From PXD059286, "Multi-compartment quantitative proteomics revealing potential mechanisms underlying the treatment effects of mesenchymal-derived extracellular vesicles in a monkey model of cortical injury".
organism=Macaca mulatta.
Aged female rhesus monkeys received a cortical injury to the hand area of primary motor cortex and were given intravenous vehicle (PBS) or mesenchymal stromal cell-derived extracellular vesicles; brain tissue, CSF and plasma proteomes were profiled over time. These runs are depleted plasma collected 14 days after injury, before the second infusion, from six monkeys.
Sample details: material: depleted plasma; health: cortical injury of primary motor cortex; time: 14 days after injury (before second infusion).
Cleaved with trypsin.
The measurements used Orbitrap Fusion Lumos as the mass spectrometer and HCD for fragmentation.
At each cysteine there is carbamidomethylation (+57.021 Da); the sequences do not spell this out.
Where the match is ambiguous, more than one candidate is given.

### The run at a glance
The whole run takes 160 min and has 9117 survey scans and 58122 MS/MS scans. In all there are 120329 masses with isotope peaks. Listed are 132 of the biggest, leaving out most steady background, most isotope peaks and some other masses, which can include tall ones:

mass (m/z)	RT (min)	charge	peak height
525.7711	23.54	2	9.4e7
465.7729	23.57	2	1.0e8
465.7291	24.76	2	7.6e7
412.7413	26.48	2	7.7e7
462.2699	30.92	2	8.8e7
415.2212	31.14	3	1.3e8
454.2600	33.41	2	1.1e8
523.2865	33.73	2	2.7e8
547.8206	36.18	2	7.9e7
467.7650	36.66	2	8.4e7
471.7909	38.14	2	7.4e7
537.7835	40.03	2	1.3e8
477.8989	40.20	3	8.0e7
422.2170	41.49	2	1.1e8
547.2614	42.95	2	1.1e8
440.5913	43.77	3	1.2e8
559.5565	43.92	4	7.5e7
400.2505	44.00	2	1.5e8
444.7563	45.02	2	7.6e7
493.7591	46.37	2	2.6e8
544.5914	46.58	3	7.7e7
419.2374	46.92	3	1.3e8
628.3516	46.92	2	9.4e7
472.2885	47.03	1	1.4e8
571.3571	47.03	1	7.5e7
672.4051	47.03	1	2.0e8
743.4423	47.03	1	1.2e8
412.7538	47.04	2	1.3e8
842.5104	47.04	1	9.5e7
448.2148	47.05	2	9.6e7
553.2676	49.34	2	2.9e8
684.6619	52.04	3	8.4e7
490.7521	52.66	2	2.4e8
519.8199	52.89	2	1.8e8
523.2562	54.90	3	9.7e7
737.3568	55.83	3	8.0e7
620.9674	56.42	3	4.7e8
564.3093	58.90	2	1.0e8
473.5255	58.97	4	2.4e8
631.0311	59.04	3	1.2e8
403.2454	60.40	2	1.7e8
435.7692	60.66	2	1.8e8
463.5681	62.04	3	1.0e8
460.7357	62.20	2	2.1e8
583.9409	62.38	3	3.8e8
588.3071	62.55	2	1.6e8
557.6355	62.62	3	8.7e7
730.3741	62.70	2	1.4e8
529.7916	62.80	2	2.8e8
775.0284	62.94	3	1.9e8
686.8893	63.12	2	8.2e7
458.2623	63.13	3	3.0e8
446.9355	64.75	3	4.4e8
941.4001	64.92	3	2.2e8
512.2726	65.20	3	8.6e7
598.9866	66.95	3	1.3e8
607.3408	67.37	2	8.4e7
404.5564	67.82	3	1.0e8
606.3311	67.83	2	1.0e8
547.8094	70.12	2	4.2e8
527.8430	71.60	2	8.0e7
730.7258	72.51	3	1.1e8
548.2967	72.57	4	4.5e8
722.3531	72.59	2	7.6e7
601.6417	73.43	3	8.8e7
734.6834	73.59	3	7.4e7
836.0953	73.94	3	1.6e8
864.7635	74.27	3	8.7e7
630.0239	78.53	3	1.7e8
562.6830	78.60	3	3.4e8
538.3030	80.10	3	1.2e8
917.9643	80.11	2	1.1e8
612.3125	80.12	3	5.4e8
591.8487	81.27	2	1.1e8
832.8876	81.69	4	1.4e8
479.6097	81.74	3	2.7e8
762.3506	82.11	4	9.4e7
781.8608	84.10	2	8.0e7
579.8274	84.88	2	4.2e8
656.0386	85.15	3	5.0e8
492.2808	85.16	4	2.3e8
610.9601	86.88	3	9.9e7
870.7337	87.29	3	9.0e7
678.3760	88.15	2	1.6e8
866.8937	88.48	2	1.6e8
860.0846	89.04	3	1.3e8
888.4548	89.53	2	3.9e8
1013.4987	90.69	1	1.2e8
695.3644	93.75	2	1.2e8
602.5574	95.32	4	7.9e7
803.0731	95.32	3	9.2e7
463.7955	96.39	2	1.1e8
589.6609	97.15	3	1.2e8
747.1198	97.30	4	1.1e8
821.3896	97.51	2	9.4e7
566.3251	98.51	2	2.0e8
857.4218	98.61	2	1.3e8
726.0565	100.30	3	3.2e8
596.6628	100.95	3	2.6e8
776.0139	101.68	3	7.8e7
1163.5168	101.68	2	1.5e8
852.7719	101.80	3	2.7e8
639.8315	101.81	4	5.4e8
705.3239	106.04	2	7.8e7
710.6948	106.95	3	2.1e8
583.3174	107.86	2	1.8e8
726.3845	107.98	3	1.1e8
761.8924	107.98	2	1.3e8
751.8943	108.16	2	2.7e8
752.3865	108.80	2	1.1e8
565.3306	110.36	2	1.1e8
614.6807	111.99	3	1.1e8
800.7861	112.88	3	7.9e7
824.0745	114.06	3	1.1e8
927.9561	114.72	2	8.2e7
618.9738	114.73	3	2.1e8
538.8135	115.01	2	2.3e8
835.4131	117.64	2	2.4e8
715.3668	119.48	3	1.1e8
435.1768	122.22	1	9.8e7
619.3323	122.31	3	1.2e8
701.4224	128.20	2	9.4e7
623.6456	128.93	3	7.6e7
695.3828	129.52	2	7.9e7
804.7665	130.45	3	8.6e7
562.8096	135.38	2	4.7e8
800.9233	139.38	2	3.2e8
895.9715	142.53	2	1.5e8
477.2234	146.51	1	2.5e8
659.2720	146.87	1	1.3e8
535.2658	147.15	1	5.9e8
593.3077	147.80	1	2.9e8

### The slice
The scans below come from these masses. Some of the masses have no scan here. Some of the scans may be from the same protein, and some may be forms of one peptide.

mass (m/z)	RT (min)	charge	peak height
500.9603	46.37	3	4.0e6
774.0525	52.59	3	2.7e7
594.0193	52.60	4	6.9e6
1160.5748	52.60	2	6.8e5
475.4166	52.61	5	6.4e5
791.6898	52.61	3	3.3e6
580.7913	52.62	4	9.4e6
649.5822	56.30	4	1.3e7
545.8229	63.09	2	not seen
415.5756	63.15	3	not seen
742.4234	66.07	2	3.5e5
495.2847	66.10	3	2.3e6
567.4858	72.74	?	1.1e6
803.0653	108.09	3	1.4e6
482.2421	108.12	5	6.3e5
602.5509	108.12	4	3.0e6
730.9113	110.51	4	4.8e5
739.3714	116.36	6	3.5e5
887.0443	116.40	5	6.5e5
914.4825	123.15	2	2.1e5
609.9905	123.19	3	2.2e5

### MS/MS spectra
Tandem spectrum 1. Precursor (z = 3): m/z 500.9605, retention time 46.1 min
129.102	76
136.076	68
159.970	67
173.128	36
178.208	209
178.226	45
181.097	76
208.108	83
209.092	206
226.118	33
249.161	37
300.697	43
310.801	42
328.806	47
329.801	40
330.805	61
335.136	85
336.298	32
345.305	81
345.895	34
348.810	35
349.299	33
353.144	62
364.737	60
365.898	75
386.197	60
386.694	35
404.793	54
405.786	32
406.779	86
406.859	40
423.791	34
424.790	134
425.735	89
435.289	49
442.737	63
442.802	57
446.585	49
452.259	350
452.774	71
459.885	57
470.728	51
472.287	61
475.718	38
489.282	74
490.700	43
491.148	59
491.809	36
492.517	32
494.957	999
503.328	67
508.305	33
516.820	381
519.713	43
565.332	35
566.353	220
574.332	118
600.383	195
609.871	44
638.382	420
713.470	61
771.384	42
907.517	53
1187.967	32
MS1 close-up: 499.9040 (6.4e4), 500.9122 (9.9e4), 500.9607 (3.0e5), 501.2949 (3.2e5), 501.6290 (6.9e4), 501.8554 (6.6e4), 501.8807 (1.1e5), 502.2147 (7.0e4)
Interpretation: QPGSVYRLPSLRK [0.99]
Protein: Histidine-rich glycoprotein (EGK_11809, G7MJ28)
Peaks accounted for: 494.957 (prec-H2O+++), 638.382 (y11++), 516.820 (y8++), 566.353 (y9++), 209.092 (b2-NH3), 600.383 (y5), 208.108 (b2-H2O), 129.102 (y1-H2O), 136.076 (Imm-Y), 503.328 (y4), 442.737 (b8-NH3++), 353.144 (b4-NH3), 713.470 (y6), 386.197 (b7-NH3++), 435.289 (y7++), 609.871 (y10++), 300.697 (y5++), 771.384 (b7-NH3), 226.118 (b2), 508.305 (y8-NH3++)

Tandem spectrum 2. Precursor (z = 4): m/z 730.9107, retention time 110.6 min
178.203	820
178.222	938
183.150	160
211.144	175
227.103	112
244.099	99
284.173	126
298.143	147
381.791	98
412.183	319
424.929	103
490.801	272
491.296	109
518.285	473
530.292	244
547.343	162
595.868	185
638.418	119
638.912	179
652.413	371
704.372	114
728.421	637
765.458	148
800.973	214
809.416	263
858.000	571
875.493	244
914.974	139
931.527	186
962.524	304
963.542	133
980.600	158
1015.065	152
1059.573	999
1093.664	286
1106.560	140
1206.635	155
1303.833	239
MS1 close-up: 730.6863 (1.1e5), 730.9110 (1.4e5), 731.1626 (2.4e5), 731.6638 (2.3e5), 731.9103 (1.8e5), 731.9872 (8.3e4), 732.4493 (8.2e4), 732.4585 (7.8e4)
Interpretation: LPSLRKGEVLPLPEANFPSFPLPHHK [0.99]
Protein: Histidine-rich glycoprotein (EGK_11809, G7MJ28)
Peaks accounted for: 1059.573 (y9), 728.421 (y6), 858.000 (b16++), 518.285 (y4), 652.413 (b12++), 412.183 (PEAN internal), 962.524 (y8), 1093.664 (b10), 490.801 (b9++), 809.416 (y14++), 530.292 (y9++), 875.493 (y7), 1303.833 (b12), 800.973 (b15++), 931.527 (b17++), 595.868 (b11++), 211.144 (b2), 547.343 (b10++), 183.150 (a2), 980.600 (b9), 1206.635 (y10), 1015.065 (b19-NH3++), 765.458 (b14++), 298.143 (PEA internal), 284.173 (y2), 227.103 (PE internal)

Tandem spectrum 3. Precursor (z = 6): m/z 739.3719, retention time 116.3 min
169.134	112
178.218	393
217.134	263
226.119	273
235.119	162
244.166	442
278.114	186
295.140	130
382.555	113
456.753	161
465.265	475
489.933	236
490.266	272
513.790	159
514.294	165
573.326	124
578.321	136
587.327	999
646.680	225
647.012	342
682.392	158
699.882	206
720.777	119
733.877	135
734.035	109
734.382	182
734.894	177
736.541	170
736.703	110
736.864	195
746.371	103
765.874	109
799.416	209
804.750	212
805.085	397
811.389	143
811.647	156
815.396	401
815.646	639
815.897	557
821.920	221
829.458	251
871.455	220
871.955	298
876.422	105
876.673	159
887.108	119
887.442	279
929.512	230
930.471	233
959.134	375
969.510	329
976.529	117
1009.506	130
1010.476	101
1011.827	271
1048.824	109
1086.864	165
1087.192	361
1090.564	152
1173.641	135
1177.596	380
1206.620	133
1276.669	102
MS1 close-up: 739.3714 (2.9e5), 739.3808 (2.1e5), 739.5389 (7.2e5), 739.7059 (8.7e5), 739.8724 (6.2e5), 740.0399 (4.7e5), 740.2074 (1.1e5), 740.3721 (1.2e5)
Interpretation: HPLKPDIQPFPQSASESCPGKFKSEFSQVSNFFTHSLPK [0.90]
Protein: Histidine-rich glycoprotein (EGK_11809, G7MJ28)
Peaks accounted for: 587.327 (b10++), 465.265 (b8++), 244.166 (y2), 805.085 (y21+++ 13C), 1177.596 (y10), 959.134 (y25+++), 1087.192 (y29+++ 13C), 887.442 (y23+++ 13C), 226.119 (QP internal), 1011.827 (y27+++), 829.458 (y7), 930.471 (b17++), 929.512 (b8), 804.750 (y21+++), 699.882 (b12++), 736.864 (prec-NH3^6 13C2), 734.382 (b13-H2O++), 734.894 (b13-NH3++), 736.541 (prec-NH3^6), 514.294 (b9++ 13C), 1086.864 (y29+++), 235.119 (b2), 456.753 (b8-NH3++), 513.790 (b9++), 682.392 (y6), 1090.564 (y9), 578.321 (b10-H2O++), 1173.641 (b10), 1206.620 (y21++), 887.108 (y23+++), 976.529 (y8), 736.703 (prec-NH3^6 13C), 1276.669 (y11), 1010.476 (b18++)

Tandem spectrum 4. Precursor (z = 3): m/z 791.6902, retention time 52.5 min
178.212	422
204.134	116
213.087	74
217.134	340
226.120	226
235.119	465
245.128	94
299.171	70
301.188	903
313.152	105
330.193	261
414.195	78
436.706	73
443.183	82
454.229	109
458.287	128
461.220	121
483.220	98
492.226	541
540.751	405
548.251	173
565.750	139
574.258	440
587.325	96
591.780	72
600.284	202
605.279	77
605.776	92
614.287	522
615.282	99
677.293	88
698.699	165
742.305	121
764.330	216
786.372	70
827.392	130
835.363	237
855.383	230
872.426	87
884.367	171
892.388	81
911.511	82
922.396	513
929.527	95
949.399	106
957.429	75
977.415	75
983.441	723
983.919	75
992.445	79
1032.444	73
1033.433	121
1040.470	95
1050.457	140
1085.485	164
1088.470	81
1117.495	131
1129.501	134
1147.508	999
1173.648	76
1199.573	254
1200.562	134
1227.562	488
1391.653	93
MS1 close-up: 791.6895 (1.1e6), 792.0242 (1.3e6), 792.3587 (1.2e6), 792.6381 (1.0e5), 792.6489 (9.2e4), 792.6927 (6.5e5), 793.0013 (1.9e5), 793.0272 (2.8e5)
Interpretation: HPLKPDIQPFPQSASESCPGK with an iron(III) ion in place of three protons (+52.911 Da); the site is not settled [0.90]
Protein: Histidine-rich glycoprotein (EGK_11809, G7MJ28)
Peaks accounted for: 1147.508 (y11), 301.188 (y3), 922.396 (y9), 235.119 (b2), 574.258 (y11++), 217.134 (PF-CO internal), 330.193 (b3-H2O), 835.363 (y8), 226.120 (QP internal), 764.330 (y7), 548.251 (y5), 1050.457 (y10), 565.750 (y11-NH3++), 1129.501 (y11-H2O), 458.287 (b4-H2O), 1033.433 (y10-NH3), 461.220 (y4), 204.134 (y2), 313.152 (PQS internal), 245.128 (PF internal), 677.293 (y6), 1032.444 (y10-H2O)

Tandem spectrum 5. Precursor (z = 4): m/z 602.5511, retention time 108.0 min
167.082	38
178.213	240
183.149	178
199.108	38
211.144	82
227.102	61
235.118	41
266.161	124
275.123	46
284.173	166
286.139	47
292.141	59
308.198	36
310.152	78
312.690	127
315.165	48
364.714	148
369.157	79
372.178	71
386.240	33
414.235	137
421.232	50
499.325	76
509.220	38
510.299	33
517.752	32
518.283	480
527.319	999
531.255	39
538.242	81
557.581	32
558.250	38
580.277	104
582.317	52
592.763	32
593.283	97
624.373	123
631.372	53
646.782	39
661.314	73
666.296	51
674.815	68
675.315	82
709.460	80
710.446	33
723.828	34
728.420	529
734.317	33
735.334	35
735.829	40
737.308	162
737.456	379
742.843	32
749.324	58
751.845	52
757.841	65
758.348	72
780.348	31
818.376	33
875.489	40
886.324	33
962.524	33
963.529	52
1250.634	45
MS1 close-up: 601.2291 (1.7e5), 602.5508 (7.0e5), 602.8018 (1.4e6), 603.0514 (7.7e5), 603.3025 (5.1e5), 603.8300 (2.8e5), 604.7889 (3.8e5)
Relative to scan 2, this peptide measures about 513.44 Da lighter. Shared peaks include that scan's y2, y4, y6, y7 and y8. Shifted by that mass, divided by the ion's charge: that scan's b17++ to 674.815 (b12++ here).
Interpretation: KGEVLPLPEANFPSFPLPHHK with an iron(III) ion in place of three protons (+52.911 Da) (unlocalised) [0.90]
Protein: Histidine-rich glycoprotein (EGK_11809, G7MJ28)
Peaks accounted for: 527.319 (b5), 728.420 (y6), 518.283 (y4), 737.456 (b7), 183.149 (LP-CO internal), 284.173 (y2), 364.714 (y6++), 414.235 (b4), 312.690 (b6++), 266.161 (y2-H2O), 624.373 (b6), 675.315 (b12++ 13C), 211.144 (LP internal), 709.460 (a7), 499.325 (a5), 758.348 (b14-H2O++ 13C), 372.178 (PHH internal), 674.815 (b12++), 757.841 (b14-H2O++), 631.372 (y5), 582.317 (PLPHH internal), 666.296 (b12-NH3++), 421.232 (y3), 315.165 (b3), 286.139 (GEV internal), 235.118 (PH internal), 875.489 (y7), 199.108 (b4-NH3++), 308.198 (PLP internal), 386.240 (a4), 962.524 (y8), 557.581 (y14+++), 592.763 (b11-NH3++)

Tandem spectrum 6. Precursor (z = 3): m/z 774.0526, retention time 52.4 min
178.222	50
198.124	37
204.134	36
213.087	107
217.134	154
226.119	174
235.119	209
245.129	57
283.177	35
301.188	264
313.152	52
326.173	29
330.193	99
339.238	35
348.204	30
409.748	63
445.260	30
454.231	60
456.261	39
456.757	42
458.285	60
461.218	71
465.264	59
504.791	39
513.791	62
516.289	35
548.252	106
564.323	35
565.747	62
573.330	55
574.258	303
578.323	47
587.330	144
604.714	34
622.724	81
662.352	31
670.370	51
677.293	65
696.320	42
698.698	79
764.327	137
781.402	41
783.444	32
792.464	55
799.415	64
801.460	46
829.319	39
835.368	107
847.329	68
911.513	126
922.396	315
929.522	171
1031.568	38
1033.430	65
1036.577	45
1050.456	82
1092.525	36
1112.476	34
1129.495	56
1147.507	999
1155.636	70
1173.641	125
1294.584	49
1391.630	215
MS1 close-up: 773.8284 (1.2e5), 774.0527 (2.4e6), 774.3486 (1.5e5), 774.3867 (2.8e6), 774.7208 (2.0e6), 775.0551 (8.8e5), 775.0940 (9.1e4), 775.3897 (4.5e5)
Compared with scan 4, this peptide measures about 52.91 Da lighter. Shared peaks include that scan's y5, y6, y7, y8, y9, y10, y11 and y11++.
Interpretation: HPLKPDIQPFPQSASESCPGK [0.99]
Protein: Histidine-rich glycoprotein (EGK_11809, G7MJ28)
Peaks accounted for: 1147.507 (y11), 922.396 (y9), 574.258 (y11++), 301.188 (y3), 1391.630 (y13), 235.119 (b2), 226.119 (QP internal), 929.522 (b8), 217.134 (PF-CO internal), 587.330 (b10++), 764.327 (y7), 911.513 (b8-H2O), 1173.641 (b10), 835.368 (y8), 213.087 (PD internal), 548.252 (y5), 330.193 (b3-H2O), 1050.456 (y10), 461.218 (y4), 1155.636 (b10-H2O), 677.293 (y6), 1033.430 (y10-NH3), 513.791 (b9++), 565.747 (y11-NH3++), 458.285 (b4-H2O), 454.231 (PDIQ internal), 465.264 (b8++), 245.129 (PF internal), 1129.495 (y11-H2O), 313.152 (PQS internal), 670.370 (b6-H2O), 1294.584 (y12), 578.323 (b10-H2O++), 801.460 (b7), 696.320 (y13++), 456.261 (b8-H2O++), 504.791 (b9-H2O++), 198.124 (QP-CO internal), 204.134 (y2), 283.177 (y3-H2O), 339.238 (PLK internal), 348.204 (b3), 326.173 (PDI internal)

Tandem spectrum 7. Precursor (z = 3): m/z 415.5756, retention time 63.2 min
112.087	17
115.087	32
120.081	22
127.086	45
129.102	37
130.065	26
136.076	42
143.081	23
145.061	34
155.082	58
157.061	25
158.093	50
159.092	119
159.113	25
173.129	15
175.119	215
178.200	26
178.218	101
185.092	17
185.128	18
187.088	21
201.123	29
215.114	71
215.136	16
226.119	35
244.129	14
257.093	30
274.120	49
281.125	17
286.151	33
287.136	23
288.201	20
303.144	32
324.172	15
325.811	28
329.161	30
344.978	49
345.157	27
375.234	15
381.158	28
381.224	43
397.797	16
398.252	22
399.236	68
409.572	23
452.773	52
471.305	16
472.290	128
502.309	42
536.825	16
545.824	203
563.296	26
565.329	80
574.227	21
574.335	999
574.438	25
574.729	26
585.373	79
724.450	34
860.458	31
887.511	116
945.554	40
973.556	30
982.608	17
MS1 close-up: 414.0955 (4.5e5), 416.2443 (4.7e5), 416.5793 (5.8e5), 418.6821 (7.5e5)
Interpretation: PGSVYRLPSLR [0.99]
Protein: Histidine-rich glycoprotein (EGK_11809, G7MJ28)
Peaks accounted for: 574.335 (y10++), 175.119 (y1), 545.824 (y9++), 472.290 (y4), 887.511 (y7-NH3), 565.329 (y10-H2O++), 585.373 (y5), 155.082 (b2), 452.773 (y7++), 158.093 (y1-NH3), 127.086 (a2), 136.076 (Imm-Y), 502.309 (y8++), 226.119 (GSV-H2O internal), 724.450 (y6-NH3), 145.061 (GS internal), 201.123 (SL internal), 409.572 (prec-H2O+++), 288.201 (y2), 112.087 (Imm-R-NH3), 185.092 (PS internal), 173.129 (SL-CO internal), 375.234 (y3), 244.129 (GSV internal)

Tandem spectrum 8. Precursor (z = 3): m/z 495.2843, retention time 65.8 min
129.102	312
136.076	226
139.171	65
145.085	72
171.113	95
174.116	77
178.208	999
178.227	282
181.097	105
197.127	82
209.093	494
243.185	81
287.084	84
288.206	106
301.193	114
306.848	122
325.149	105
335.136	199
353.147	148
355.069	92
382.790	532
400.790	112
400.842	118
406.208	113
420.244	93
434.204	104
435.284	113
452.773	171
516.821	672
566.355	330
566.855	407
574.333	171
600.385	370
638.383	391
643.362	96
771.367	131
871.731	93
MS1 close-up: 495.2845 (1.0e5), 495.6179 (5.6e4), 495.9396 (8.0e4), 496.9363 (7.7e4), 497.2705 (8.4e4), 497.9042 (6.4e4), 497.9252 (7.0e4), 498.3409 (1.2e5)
Compared with scan 1, this peptide measures about 17.03 Da lighter. Shared peaks include that scan's y5, y7++, y8++, y9++ and y11++. Moved by the same mass: scan 1's b2 to 209.093.
Interpretation: [-17.0265]-QPGSVYRLPSLRK [0.99]
Protein: Histidine-rich glycoprotein (EGK_11809, G7MJ28)
Peaks accounted for: 516.821 (y8++), 209.093 (b2), 566.855 (y9++ 13C), 638.383 (y11++), 600.385 (y5), 566.355 (y9++), 129.102 (y1-H2O), 136.076 (Imm-Y), 335.136 (b4-H2O), 353.147 (b4), 435.284 (y7++), 181.097 (a2), 325.149 (a4), 434.204 (b5-H2O)

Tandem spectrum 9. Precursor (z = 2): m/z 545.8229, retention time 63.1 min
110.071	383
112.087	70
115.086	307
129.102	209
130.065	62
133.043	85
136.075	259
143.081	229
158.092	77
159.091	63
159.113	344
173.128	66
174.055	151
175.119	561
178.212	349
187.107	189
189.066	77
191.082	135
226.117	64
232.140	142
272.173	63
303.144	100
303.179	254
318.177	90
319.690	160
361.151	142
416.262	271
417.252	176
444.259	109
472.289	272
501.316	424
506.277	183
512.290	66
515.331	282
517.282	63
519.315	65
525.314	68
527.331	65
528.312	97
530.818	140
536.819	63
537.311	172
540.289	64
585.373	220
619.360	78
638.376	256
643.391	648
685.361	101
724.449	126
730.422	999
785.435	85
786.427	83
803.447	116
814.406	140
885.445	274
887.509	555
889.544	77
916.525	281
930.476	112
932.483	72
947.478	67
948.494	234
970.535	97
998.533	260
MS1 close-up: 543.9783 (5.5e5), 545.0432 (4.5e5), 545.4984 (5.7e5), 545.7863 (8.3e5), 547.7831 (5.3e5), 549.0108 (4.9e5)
Relative to scan 7, this peptide measures about 154.07 Da lighter. Recurring here: that scan's y1, y4 and y5.
Interpretation: SVYRLPSLR [0.99]
Protein: Histidine-rich glycoprotein (EGK_11809, G7MJ28)
Peaks accounted for: 175.119 (y1), 887.509 (y7-NH3), 159.113 (a2), 916.525 (b8), 472.289 (y4), 136.075 (Imm-Y), 585.373 (y5), 187.107 (b2), 506.277 (b4), 537.311 (prec-NH3++), 724.449 (y6-NH3), 803.447 (b7), 444.259 (y7-NH3++), 785.435 (b7-H2O), 786.427 (b7-NH3), 619.360 (b5), 158.092 (y1-NH3), 112.087 (Imm-R-NH3), 536.819 (prec-H2O++)

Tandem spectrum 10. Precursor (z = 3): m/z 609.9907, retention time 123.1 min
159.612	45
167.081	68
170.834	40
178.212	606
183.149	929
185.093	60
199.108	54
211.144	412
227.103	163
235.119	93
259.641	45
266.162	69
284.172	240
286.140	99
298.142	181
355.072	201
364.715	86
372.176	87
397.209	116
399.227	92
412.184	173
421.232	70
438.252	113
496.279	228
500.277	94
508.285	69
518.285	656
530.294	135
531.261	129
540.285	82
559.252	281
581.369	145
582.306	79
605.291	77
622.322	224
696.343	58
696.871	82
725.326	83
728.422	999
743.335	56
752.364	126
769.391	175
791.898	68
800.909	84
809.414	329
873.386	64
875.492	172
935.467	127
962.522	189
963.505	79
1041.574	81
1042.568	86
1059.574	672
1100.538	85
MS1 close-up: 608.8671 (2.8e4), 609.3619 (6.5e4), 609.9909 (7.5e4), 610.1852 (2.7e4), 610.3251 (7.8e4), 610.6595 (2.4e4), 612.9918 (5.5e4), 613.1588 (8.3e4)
Against scan 2, this peptide measures about 1092.66 Da lighter. Recurring here: that scan's y2, y4, y6, y7, y8, y9, y9++ and y14++.
Interpretation: PLPEANFPSFPLPHHK [0.99]
Protein: Histidine-rich glycoprotein (EGK_11809, G7MJ28)
Peaks accounted for: 728.422 (y6), 183.149 (a2), 1059.574 (y9), 518.285 (y4), 211.144 (b2), 809.414 (y14++), 559.252 (PEANF internal), 284.172 (y2), 622.322 (b6), 962.522 (y8), 298.142 (PEA internal), 769.391 (b7), 412.184 (PEAN internal), 875.492 (y7), 227.103 (PE internal), 530.294 (y9++), 935.467 (b9-H2O), 752.364 (b7-NH3), 438.252 (y7++), 500.277 (y4-H2O), 235.119 (PH internal), 372.176 (PHH internal), 364.715 (y6++), 1100.538 (b10), 800.909 (y14-NH3++), 1041.574 (y9-H2O), 605.291 (b6-NH3), 421.232 (y3), 266.162 (y2-H2O), 167.081 (PS-H2O internal), 185.093 (PS internal), 199.108 (PE-CO internal)

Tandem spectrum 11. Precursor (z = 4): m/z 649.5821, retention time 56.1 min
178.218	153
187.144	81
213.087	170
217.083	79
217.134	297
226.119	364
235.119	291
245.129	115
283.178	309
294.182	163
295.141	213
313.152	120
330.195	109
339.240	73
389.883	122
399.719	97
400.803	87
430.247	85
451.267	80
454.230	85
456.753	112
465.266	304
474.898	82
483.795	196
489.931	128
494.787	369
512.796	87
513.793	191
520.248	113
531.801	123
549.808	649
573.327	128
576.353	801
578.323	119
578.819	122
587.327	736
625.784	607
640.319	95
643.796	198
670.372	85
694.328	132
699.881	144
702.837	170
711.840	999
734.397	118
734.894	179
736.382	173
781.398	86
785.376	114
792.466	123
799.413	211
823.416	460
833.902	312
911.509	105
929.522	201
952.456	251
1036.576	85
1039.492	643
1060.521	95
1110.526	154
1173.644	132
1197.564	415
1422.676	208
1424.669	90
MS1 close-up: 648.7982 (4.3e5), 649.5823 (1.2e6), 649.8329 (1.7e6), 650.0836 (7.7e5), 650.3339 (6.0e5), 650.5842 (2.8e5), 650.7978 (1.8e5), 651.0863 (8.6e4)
Against scan 6, this peptide measures about 275.16 Da heavier. Shared peaks include that scan's b2, b8, b8++, b9++, b10 and b10++. Moved by the same mass: that scan's y3 to 576.353 (y5 here), y4 to 736.382 (y6 here), y5 to 823.416 (y7 here), y6 to 952.456 (y8 here), y7 to 1039.492 (y9 here).
Interpretation: HPLKPDIQPFPQSASESCPGKFK [0.99]
Protein: Histidine-rich glycoprotein (EGK_11809, G7MJ28)
Peaks accounted for: 711.840 (y13++), 576.353 (y5), 587.327 (b10++), 1039.492 (y9), 823.416 (y7), 1197.564 (y11), 226.119 (QP internal), 833.902 (y15++), 283.178 (PGK internal), 465.266 (b8++), 217.134 (PF-CO internal), 235.119 (b2), 952.456 (y8), 295.141 (PQS-H2O internal), 1422.676 (y13), 929.522 (b8), 513.793 (b9++), 734.894 (b13-NH3++), 736.382 (y6), 213.087 (PD internal), 702.837 (y13-H2O++), 294.182 (y2), 1110.526 (y10), 699.881 (b12++), 1173.644 (b10), 578.819 (b10-NH3++), 313.152 (PQS internal), 578.323 (b10-H2O++), 734.397 (b13-H2O++), 245.129 (PF internal), 785.376 (y14++), 520.248 (y9++), 456.753 (b8-NH3++), 330.195 (b3-H2O), 911.509 (b8-H2O), 1060.521 (y19++), 670.372 (b6-H2O), 454.230 (PDIQ internal), 430.247 (PGKF internal), 474.898 (y13+++), 217.083 (SE internal), 339.240 (PLK internal)

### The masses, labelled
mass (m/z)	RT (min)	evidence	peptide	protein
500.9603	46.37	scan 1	QPGSVYRLPSLRK	Histidine-rich glycoprotein (G7MJ28)
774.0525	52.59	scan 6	HPLKPDIQPFPQSASESCPGK	Histidine-rich glycoprotein (G7MJ28)
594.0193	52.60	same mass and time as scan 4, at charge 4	HPLKPDIQPFPQSASESCPGK with an iron(III) ion in place of three protons (+52.911 Da) (unlocalised)	Histidine-rich glycoprotein (G7MJ28)
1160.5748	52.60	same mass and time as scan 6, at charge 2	HPLKPDIQPFPQSASESCPGK	Histidine-rich glycoprotein (G7MJ28)
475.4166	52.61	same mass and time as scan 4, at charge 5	HPLKPDIQPFPQSASESCPGK with an iron(III) ion in place of three protons (+52.911 Da); the site is not settled	Histidine-rich glycoprotein (G7MJ28)
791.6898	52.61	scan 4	HPLKPDIQPFPQSASESCPGK and an iron(III) ion in place of three protons (+52.911 Da), position not fixed by the fragments	Histidine-rich glycoprotein (G7MJ28)
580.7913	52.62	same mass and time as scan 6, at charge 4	HPLKPDIQPFPQSASESCPGK	Histidine-rich glycoprotein (G7MJ28)
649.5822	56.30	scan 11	HPLKPDIQPFPQSASESCPGKFK	Histidine-rich glycoprotein (G7MJ28)
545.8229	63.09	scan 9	SVYRLPSLR	Histidine-rich glycoprotein (G7MJ28)
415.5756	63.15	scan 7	PGSVYRLPSLR	Histidine-rich glycoprotein (G7MJ28)
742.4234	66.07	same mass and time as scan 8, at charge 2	[-17.0265]-QPGSVYRLPSLRK	Histidine-rich glycoprotein (G7MJ28)
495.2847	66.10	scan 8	[-17.0265]-QPGSVYRLPSLRK	Histidine-rich glycoprotein (G7MJ28)
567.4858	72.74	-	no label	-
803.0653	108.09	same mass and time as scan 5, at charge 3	KGEVLPLPEANFPSFPLPHHK with an iron(III) ion in place of three protons (+52.911 Da) (unlocalised)	Histidine-rich glycoprotein (G7MJ28)
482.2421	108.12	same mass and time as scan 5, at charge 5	KGEVLPLPEANFPSFPLPHHK plus an iron(III) ion in place of three protons (+52.911 Da), site not determined	Histidine-rich glycoprotein (G7MJ28)
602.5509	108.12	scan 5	KGEVLPLPEANFPSFPLPHHK with an iron(III) ion in place of three protons (+52.911 Da) (unlocalised)	Histidine-rich glycoprotein (G7MJ28)
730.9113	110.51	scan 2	LPSLRKGEVLPLPEANFPSFPLPHHK	Histidine-rich glycoprotein (G7MJ28)
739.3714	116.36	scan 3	HPLKPDIQPFPQSASESCPGKFKSEFSQVSNFFTHSLPK	Histidine-rich glycoprotein (G7MJ28)
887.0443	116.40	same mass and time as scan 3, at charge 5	HPLKPDIQPFPQSASESCPGKFKSEFSQVSNFFTHSLPK	Histidine-rich glycoprotein (G7MJ28)
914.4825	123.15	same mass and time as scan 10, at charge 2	PLPEANFPSFPLPHHK	Histidine-rich glycoprotein (G7MJ28)
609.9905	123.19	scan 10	PLPEANFPSFPLPHHK	Histidine-rich glycoprotein (G7MJ28)

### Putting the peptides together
- Scans 1, 2, 3, 4, 5, 6, 7, 8, 9, 10 and 11: 9 peptides of Histidine-rich glycoprotein (EGK_11809, G7MJ28). These scans cover residues 449-520 of its 520 residues.